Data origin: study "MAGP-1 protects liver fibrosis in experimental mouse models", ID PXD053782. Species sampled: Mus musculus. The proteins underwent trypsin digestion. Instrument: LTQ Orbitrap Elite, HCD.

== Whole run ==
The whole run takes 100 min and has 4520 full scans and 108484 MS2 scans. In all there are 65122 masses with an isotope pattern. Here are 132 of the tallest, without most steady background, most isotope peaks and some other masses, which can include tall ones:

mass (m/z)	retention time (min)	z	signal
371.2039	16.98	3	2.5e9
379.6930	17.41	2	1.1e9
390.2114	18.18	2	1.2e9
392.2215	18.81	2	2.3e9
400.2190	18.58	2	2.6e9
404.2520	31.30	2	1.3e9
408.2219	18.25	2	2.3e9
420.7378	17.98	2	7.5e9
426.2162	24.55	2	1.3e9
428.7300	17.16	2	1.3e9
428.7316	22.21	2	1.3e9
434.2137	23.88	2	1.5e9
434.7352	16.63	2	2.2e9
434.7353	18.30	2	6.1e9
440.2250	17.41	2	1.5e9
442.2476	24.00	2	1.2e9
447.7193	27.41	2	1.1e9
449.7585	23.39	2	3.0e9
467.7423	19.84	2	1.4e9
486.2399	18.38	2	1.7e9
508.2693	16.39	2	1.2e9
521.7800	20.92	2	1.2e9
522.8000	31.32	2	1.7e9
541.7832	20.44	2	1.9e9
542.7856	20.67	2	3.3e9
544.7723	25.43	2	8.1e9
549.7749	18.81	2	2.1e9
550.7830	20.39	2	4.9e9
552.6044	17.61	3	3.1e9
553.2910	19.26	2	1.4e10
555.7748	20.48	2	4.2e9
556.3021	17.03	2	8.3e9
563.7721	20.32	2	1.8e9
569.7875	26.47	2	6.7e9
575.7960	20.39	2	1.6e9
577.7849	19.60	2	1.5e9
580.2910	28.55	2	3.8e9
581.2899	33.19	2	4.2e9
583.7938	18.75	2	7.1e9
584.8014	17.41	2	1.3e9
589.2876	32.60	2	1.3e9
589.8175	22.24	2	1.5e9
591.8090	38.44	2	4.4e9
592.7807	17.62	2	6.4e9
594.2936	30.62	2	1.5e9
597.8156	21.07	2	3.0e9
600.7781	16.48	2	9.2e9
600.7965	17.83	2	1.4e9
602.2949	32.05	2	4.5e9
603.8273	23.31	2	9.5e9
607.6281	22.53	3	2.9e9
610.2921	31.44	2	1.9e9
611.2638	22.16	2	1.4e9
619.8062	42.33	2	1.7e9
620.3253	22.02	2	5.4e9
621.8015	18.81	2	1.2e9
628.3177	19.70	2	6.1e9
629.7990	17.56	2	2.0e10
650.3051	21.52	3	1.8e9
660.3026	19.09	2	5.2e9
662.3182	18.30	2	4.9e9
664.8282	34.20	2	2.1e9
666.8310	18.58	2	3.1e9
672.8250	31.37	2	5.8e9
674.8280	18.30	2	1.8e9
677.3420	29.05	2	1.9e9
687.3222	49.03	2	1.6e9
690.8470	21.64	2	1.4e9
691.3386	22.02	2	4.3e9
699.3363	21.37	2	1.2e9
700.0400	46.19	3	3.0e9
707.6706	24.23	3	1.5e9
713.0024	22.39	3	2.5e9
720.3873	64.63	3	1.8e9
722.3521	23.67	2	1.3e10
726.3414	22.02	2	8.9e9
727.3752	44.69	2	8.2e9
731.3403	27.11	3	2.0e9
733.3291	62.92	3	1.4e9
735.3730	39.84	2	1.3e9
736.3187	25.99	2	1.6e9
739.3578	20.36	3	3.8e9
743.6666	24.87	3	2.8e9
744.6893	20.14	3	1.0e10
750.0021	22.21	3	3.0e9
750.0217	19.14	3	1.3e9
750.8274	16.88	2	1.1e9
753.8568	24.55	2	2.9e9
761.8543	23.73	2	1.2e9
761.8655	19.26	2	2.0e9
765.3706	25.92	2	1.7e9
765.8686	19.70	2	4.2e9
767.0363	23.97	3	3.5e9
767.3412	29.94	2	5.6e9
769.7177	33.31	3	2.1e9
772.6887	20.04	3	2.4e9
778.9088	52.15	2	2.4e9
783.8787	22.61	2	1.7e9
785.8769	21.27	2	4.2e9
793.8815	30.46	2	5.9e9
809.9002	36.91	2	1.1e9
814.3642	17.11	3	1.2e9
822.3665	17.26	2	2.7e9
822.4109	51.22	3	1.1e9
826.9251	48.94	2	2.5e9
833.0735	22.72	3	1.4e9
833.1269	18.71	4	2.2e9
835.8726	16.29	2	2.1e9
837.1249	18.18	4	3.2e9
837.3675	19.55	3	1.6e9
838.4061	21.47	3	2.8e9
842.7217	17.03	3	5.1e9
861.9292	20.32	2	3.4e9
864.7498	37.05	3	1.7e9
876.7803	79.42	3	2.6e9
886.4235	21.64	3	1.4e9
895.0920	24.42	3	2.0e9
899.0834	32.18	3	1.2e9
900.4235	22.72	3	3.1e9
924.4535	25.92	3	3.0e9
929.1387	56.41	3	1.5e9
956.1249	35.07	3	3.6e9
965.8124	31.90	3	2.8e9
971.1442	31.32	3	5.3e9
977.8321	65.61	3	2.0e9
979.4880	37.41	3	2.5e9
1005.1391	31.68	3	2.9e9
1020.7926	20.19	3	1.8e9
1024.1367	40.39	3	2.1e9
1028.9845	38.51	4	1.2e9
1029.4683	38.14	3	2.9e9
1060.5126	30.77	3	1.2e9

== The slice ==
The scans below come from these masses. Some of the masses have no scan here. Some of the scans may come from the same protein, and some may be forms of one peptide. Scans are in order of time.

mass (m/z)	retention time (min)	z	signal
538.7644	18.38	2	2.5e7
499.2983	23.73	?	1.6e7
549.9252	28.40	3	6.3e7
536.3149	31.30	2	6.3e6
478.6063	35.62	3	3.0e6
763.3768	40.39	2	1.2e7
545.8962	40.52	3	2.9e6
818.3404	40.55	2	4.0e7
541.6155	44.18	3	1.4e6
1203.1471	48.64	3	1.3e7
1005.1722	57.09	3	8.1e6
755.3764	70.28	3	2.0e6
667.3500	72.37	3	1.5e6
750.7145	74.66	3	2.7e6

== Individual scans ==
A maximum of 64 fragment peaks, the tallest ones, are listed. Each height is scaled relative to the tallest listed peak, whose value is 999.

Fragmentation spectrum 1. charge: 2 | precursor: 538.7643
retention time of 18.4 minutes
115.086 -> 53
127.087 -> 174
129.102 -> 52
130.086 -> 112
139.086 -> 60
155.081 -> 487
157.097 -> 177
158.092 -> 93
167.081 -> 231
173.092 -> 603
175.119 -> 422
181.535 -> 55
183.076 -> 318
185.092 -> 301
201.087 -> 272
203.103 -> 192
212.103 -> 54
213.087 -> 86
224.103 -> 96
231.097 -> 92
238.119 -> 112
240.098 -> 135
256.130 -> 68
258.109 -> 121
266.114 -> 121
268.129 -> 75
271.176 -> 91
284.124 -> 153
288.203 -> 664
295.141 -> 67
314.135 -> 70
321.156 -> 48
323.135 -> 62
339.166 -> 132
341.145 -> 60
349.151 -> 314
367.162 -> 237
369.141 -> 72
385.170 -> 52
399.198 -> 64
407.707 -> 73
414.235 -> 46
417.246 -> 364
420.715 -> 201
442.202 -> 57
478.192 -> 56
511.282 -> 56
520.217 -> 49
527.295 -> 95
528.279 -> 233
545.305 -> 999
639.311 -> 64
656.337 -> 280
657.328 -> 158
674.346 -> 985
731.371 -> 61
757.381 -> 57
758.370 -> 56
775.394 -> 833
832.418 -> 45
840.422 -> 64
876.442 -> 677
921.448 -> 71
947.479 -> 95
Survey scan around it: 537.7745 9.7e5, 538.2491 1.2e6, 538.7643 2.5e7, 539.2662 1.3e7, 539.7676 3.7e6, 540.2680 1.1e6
Labelled peaks: 158.092 y1-NH3 | 173.092 a2 | 175.119 y1 | 183.076 b2-H2O | 201.087 b2 | 271.176 y2-NH3 | 284.124 b3-H2O | 288.203 y2 | 757.381 y6-H2O | 758.370 y6-NH3 | 775.394 y6 | 876.442 y7 | 947.479 y8
Sequence: EATEEQTLR
Probability: 98%
Source protein: TBC1 domain family member 30 (Tbc1d30, Q69ZT9)

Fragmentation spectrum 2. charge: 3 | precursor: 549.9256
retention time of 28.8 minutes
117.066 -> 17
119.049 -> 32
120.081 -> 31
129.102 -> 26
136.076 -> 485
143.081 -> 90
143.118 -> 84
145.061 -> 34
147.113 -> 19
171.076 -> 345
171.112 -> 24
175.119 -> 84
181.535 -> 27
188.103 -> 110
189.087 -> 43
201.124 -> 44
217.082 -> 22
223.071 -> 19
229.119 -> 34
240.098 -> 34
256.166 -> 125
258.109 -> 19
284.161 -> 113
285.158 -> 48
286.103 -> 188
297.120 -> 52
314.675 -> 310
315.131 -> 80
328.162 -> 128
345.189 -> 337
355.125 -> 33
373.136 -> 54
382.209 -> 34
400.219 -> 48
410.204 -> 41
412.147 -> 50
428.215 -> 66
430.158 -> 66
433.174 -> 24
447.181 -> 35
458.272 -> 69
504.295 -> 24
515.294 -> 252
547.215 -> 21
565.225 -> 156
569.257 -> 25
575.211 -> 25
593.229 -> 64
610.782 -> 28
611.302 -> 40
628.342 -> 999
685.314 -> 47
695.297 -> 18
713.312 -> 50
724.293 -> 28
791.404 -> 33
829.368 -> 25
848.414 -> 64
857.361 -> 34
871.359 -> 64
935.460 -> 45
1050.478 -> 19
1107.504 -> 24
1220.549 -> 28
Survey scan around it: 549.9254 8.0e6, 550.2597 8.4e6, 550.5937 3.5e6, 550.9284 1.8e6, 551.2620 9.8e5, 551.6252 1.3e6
Labelled peaks: 117.066 a2 | 136.076 imm Y | 143.081 int P[Oxidation]G-CO | 143.118 int GI-CO | 145.061 b2 | 171.076 int P[Oxidation]G | 171.112 int GI | 175.119 y1 | 240.098 b3-H2O | 258.109 b3 | 284.161 int P[Oxidation]GI | 286.103 int P[Oxidation]GD | 297.120 b4-H2O | 314.675 y6 2+ | 315.131 b4 | 328.162 y3-NH3 | 345.189 y3 | 373.136 int P[Oxidation]GDS | 400.219 a5 | 410.204 b5-H2O | 428.215 b5 | 430.158 int P[Oxidation]GDSG | 458.272 y4 | 515.294 y5 | 569.257 int P[Oxidation]GIP[Oxidation]GD | 610.782 y12 2+ | 628.342 y6 | 685.314 a8 | 695.297 b8-H2O | 713.312 b8 | 791.404 y7 | 829.368 a10 | 857.361 b10 | 935.460 y9 | 1050.478 y10 | 1107.504 y11 | 1220.549 y12
Sequence: GSP[Oxidation]GIP[Oxidation]GDSGYP[Oxidation]GLP[Oxidation]GR
Probability: 75%
Source protein: Collagen alpha-1(IV) chain (Col4a1, P02463), if the peptide is right

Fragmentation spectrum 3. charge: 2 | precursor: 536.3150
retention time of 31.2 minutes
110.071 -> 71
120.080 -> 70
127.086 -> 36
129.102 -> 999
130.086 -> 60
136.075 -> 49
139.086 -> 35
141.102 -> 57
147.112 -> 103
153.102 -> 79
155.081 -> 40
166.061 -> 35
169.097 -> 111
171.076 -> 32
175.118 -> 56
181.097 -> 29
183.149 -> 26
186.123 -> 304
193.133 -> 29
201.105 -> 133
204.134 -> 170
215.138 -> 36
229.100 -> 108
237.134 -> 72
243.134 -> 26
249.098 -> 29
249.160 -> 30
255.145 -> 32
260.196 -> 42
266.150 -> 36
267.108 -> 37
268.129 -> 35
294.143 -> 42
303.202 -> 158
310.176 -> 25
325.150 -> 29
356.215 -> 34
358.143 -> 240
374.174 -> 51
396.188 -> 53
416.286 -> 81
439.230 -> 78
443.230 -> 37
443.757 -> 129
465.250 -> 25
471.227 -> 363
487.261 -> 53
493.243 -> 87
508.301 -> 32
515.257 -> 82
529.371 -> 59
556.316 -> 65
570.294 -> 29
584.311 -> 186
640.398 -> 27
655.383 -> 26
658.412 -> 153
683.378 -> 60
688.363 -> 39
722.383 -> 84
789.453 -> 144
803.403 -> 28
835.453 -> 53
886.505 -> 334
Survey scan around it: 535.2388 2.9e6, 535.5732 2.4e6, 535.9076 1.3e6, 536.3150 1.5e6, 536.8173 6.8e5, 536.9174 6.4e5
Labelled peaks: 129.102 y1-H2O | 130.086 y1-NH3 | 147.112 y1 | 169.097 b2-NH3 | 186.123 b2 | 204.134 y2 | 266.150 b3-NH3 | 303.202 y3 | 356.215 int ELI | 358.143 int PME | 374.174 int MEL | 416.286 y4 | 443.757 y8 2+ | 471.227 int PMEL | 487.261 int MELI | 529.371 y5 | 584.311 int PMELI | 640.398 y6-H2O | 658.412 y6 | 683.378 int PMELIV | 789.453 y7 | 886.505 y8
Sequence: GKPMELIVGK
Probability: 99%
Source protein: AH receptor-interacting protein (Aip, O08915)

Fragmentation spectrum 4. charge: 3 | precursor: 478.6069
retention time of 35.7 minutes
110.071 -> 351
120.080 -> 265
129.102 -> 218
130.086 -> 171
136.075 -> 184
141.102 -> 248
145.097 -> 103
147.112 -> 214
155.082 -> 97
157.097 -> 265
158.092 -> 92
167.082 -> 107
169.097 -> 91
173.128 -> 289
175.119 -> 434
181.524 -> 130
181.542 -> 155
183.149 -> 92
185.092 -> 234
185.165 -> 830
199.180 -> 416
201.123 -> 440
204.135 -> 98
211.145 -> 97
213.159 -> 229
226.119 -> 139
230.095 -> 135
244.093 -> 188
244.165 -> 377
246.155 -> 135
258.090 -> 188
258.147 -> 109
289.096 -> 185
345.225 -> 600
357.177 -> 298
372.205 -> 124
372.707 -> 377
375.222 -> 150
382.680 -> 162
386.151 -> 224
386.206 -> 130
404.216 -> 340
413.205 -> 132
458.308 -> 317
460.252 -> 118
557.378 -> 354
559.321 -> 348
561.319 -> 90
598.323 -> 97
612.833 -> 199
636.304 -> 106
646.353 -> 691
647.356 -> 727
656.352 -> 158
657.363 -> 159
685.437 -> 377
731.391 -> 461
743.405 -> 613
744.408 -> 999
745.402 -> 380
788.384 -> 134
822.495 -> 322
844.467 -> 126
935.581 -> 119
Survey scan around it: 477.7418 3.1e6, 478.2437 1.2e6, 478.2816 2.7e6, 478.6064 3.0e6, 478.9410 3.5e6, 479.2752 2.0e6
Labelled peaks: 110.071 imm H | 158.092 y1-NH3 | 175.119 y1 | 183.149 a2 | 211.145 b2 | 246.155 y2 | 345.225 y3 | 458.308 y4 | 557.378 y5 | 685.437 y6 | 822.495 y7 | 935.581 y8
Sequence: LPC[Carbamidomethyl]QLHQVIVAR
Probability: 99%
Source protein: Calpain-2 catalytic subunit (Capn2, O08529)

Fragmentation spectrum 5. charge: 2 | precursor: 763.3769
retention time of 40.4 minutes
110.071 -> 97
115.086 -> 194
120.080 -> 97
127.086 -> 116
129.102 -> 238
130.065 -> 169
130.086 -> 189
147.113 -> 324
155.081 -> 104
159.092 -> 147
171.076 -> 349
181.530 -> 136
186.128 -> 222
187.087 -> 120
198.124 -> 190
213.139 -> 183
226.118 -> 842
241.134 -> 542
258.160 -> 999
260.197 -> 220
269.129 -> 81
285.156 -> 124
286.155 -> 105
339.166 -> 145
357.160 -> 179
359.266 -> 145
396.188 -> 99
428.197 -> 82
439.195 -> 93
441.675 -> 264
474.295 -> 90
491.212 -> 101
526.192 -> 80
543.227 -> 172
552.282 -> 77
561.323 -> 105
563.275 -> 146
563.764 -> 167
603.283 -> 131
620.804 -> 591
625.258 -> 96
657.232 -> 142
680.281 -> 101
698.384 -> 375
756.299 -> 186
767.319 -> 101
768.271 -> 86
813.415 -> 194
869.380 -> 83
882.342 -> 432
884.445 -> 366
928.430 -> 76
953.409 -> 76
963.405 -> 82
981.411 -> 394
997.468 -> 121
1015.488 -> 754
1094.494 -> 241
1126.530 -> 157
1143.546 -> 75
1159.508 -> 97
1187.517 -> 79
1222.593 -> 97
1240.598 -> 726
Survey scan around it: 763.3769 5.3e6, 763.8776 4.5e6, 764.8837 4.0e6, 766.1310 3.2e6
Labelled peaks: 110.071 imm H | 129.102 y1-H2O | 130.086 y1-NH3 | 147.113 y1 | 159.092 imm W | 198.124 int PQ-CO | 226.118 int PQ | 258.160 a2 | 260.197 y2 | 286.155 b2 | 357.160 int PQM | 359.266 y3 | 428.197 int PQMA | 439.195 int HSDV | 474.295 y4 | 543.227 int PQMAD | 561.323 y5 | 563.275 y10-H2O 2+ | 563.764 y10-NH3 2+ | 620.804 y11 2+ | 680.281 int PQMADH | 698.384 y6 | 813.415 y7 | 884.445 y8 | 997.468 y9-H2O | 1015.488 y9 | 1126.530 y10-NH3 | 1143.546 y10 | 1222.593 y11-H2O | 1240.598 y11
Sequence: WVPQMADHSDVLK
Probability: 99%
Source protein: Hydroxymethylglutaryl-CoA lyase, mitochondrial (Hmgcl, P38060)

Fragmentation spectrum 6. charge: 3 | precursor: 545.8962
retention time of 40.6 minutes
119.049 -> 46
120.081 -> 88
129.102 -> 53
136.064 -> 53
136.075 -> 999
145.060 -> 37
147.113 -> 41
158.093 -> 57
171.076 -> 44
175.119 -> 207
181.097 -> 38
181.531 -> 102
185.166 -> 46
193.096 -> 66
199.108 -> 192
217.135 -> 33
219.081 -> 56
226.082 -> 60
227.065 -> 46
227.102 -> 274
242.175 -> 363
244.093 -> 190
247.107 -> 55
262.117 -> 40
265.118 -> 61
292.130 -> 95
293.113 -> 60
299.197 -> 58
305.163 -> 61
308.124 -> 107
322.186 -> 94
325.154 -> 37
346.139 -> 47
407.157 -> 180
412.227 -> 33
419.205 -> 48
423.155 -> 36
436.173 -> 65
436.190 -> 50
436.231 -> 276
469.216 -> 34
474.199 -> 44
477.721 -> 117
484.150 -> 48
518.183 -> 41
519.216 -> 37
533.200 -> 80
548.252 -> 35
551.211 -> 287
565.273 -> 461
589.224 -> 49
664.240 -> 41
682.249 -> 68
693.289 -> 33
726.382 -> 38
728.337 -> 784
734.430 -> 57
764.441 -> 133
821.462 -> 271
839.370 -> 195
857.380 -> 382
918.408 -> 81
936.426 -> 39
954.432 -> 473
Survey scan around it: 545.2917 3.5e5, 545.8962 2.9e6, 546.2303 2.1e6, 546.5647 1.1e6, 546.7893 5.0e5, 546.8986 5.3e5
Labelled peaks: 120.081 imm F | 136.075 imm Y | 145.060 b2 | 158.093 y1-NH3 | 175.119 y1 | 199.108 int PE-CO | 227.102 int PE | 244.093 int QD | 262.117 int NF | 265.118 int EY-CO | 292.130 int YQ | 293.113 int EY | 305.163 y2-NH3 | 308.124 b3 | 322.186 y2 | 407.157 int YQD | 419.205 y3-NH3 | 436.231 y3 | 477.721 y7 2+ | 533.200 b5-H2O | 548.252 y4-NH3 | 551.211 b5 | 565.273 y4 | 664.240 b6-H2O | 682.249 b6 | 728.337 y5 | 839.370 y6-H2O | 857.380 y6 | 936.426 y7-H2O | 954.432 y7
Sequence: SGYQDMPEYENFR
Probability: 99%
Source protein: Protein transport protein Sec23A (Sec23a, Q01405)

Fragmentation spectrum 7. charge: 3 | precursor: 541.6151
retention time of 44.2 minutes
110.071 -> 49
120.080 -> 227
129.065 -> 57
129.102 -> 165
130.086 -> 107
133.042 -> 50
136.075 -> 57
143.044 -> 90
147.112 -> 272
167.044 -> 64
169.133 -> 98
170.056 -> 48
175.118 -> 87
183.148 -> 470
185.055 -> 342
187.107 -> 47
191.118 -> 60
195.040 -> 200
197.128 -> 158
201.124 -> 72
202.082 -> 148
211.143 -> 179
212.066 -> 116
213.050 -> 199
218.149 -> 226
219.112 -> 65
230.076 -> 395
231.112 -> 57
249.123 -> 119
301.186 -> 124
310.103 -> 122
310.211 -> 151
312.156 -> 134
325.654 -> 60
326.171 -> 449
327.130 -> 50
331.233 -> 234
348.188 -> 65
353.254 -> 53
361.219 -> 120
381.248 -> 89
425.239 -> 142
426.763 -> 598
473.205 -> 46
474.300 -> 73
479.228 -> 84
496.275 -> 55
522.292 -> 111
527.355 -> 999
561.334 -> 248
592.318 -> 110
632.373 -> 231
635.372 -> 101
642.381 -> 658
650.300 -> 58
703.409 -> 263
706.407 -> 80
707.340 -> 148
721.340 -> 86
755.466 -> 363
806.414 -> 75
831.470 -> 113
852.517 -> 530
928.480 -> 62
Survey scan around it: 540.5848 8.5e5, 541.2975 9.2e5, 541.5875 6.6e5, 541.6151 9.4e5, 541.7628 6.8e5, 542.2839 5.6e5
Labelled peaks: 120.080 imm F | 175.118 y1 | 191.118 a2 | 219.112 b2 | 361.219 y3 | 474.300 y4 | 561.334 y5 | 632.373 y6 | 650.300 b6 | 703.409 y7 | 721.340 b7 | 831.470 y8
Sequence: FAGVM[Oxidation]QAAQAASISVR
Probability: 90%
Source protein: Hydroxymethylglutaryl-CoA lyase, mitochondrial (Hmgcl, P38060)
Probably mixed in: DNPLDPVLAK [z=2] - 147.112 y1 | 218.149 y2 | 230.076 b2 | 327.130 b3 | 331.233 y3 | 527.355 y5 | 642.381 y6 | 755.466 y7 | 852.517 y8

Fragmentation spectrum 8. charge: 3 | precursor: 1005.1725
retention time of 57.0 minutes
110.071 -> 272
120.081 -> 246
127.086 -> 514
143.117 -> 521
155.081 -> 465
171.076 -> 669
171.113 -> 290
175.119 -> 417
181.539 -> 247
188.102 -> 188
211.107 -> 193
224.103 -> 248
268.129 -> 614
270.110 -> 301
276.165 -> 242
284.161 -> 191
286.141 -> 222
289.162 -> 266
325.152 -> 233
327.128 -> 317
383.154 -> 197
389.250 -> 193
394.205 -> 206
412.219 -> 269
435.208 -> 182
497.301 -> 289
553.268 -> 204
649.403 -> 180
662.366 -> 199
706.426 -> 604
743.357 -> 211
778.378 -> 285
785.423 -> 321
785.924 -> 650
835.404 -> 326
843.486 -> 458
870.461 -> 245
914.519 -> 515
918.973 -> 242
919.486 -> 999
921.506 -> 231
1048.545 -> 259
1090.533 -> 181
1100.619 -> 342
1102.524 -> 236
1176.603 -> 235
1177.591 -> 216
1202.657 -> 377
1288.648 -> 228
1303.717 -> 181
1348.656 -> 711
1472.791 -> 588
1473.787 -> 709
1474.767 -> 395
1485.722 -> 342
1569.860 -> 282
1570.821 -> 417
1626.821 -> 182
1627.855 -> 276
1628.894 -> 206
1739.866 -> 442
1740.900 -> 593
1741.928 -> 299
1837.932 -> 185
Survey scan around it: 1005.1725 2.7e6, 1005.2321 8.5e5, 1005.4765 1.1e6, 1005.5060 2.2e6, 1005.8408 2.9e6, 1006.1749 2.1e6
Labelled peaks: 110.071 imm H | 120.081 imm F | 143.117 a2 | 171.113 b2 | 175.119 y1 | 268.129 b3-H2O | 270.110 int DGP | 276.165 y2 | 286.141 b3 | 325.152 b4-H2O | 327.128 int GPDG | 383.154 int DGPP[Oxidation] | 389.250 y3 | 553.268 b6 | 649.403 y5 | 706.426 y6 | 785.423 y15 2+ | 843.486 y7 | 870.461 y17 2+ | 914.519 y8 | 918.973 y18 2+ | 1100.619 y10 | 1102.524 b12-H2O | 1472.791 y14 | 1473.787 y14 iso1 | 1569.860 y15
Sequence: GLDGPP[Oxidation]GPDGLQGPP[Oxidation]GPP[Oxidation]GTTSVAHGFLITR
Probability: 65%
Source protein: a variant or close relative of Collagen alpha-1(IV) chain (Col4a1, P02463), if the peptide is right

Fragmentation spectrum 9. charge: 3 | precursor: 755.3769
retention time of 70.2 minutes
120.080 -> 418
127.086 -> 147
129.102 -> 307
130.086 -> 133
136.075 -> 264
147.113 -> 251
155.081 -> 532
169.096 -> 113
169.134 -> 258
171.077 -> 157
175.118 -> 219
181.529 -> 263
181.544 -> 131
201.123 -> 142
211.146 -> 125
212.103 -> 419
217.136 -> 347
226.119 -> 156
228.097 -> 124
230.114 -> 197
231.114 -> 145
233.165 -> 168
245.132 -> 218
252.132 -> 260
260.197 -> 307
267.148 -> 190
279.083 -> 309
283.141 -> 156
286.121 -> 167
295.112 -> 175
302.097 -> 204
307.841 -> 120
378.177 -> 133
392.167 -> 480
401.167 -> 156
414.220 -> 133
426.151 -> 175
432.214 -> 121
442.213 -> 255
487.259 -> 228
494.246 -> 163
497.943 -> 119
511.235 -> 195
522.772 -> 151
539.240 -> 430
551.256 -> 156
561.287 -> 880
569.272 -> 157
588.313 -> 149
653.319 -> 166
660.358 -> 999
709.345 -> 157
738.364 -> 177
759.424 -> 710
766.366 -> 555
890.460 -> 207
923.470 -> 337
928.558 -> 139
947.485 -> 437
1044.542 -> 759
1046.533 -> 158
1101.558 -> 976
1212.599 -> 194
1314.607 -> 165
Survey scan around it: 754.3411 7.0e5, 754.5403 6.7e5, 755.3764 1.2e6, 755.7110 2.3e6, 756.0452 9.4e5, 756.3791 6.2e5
Labelled peaks: 120.080 imm F | 127.086 int GP-CO | 129.102 y1-H2O | 130.086 y1-NH3 | 147.113 y1 | 155.081 int GP | 169.096 int PA | 212.103 int GGP | 217.136 a2 | 226.119 int GPA | 230.114 int TQ | 245.132 b2 | 260.197 y2 | 279.083 int MM[Oxidation] | 283.141 int QGP | 286.121 int PGM | 295.112 int M[Oxidation]F | 302.097 int GDE | 392.167 b3 | 401.167 int VGDE | 426.151 int MM[Oxidation]F | 522.772 y10 2+ | 539.240 b4 | 561.287 y5 | 660.358 y6 | 709.345 b6 | 738.364 a7 | 759.424 y7 | 766.366 b7 | 890.460 y8 | 947.485 y9 | 1044.542 y10 | 1101.558 y11 | 1212.599 y12-NH3
Sequence: IMM[Oxidation]FIGGPATQGPGMVVGDELK
Probability: 95%
Source protein: Protein transport protein Sec23A (Sec23a, Q01405)

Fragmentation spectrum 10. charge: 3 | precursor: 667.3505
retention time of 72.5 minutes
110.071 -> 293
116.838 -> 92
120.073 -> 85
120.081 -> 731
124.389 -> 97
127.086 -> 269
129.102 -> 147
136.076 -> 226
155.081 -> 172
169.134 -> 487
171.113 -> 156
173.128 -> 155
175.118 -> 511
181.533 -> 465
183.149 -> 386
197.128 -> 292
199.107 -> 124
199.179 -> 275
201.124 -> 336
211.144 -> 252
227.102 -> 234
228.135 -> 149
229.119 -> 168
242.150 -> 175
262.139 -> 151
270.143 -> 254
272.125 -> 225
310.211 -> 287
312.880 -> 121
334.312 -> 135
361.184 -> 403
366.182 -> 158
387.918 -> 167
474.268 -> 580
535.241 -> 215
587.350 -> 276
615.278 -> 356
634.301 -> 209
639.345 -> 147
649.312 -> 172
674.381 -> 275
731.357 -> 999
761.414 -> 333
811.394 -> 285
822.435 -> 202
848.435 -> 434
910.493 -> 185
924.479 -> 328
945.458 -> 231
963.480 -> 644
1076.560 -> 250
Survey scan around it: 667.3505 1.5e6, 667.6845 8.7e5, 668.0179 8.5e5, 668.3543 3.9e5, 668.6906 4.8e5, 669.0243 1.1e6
Labelled peaks: 120.081 imm F | 175.118 y1 | 310.211 int PVL | 361.184 y3 | 474.268 y4 | 587.350 y5 | 615.278 b6 | 674.381 y6 | 761.414 y7 | 811.394 b8 | 848.435 y8 | 924.479 b9 | 945.458 y9-H2O | 963.480 y9 | 1076.560 y10
Sequence: FSGPPEPVLLDSSSILADR
Probability: 99%
Source protein: Protein transport protein Sec23A (Sec23a, Q01405)

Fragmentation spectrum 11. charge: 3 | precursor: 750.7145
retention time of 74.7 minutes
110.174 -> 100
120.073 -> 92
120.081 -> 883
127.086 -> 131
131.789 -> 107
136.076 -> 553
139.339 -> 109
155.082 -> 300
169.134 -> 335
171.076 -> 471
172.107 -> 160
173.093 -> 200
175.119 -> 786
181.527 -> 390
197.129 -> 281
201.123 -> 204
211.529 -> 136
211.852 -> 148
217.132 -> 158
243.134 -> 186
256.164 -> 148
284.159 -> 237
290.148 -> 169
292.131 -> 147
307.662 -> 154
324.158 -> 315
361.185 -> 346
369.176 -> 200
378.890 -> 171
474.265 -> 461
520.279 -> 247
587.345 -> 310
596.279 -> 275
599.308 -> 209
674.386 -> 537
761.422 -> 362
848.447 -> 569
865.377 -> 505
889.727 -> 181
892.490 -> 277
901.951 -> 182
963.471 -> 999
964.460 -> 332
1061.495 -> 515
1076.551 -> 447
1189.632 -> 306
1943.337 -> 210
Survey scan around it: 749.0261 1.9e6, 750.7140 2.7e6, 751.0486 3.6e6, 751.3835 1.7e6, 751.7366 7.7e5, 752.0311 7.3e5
Against scan 10, the neutral mass is about 250.09 Da heavier. Shared peaks include scan 10's y3, y4, y5, y6, y7, y8, y9 and y10. Shifted by that mass: that scan's b6 to 865.377 (b8 here), b8 to 1061.495 (b10 here).
Labelled peaks: 120.081 imm F | 127.086 int GP-CO | 136.076 imm Y | 155.082 int GP | 169.134 int PV-CO | 175.119 y1 | 197.129 int PV | 201.123 int SI | 290.148 y2 | 292.131 int FSG | 324.158 int PPE | 361.185 y3 | 474.265 y4 | 520.279 int PPEPV | 587.345 y5 | 674.386 y6 | 761.422 y7 | 848.447 y8 | 865.377 b8 | 963.471 y9 | 1061.495 b10 | 1076.551 y10 | 1189.632 y11
Sequence: YSFSGPPEPVLLDSSSILADR
Probability: 99%
Source protein: Protein transport protein Sec23A (Sec23a, Q01405)

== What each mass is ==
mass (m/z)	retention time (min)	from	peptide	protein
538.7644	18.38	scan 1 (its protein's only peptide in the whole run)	EATEEQTLR	Tbc1d30 (rests on one peptide)
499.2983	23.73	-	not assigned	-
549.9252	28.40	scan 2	GSP[Oxidation]GIP[Oxidation]GDSGYP[Oxidation]GLP[Oxidation]GR (uncertain)	Col4a1, if the peptide is right
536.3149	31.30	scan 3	GKPMELIVGK	Aip
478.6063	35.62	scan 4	LPC[Carbamidomethyl]QLHQVIVAR	Capn2
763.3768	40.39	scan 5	WVPQMADHSDVLK	Hmgcl
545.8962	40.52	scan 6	SGYQDMPEYENFR	Sec23a
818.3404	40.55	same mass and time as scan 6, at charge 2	SGYQDMPEYENFR	Sec23a
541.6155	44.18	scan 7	FAGVM[Oxidation]QAAQAASISVR	Hmgcl
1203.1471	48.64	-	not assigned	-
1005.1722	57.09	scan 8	GLDGPP[Oxidation]GPDGLQGPP[Oxidation]GPP[Oxidation]GTTSVAHGFLITR (uncertain)	a variant or close relative of Col4a1, if the peptide is right
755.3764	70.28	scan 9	IMM[Oxidation]FIGGPATQGPGMVVGDELK	Sec23a
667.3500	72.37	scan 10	FSGPPEPVLLDSSSILADR	Sec23a
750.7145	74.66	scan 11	YSFSGPPEPVLLDSSSILADR	Sec23a

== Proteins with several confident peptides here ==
- Scans 5 and 7: 2 peptides of Hydroxymethylglutaryl-CoA lyase, mitochondrial (Hmgcl, P38060). These scans cover residues 81-93 and 150-165 of its 325 residues.
- Scans 6, 9, 10 and 11: 4 peptides of Protein transport protein Sec23A (Sec23a, Q01405). These scans cover residues 286-307, 626-646 and 670-682 of its 765 residues.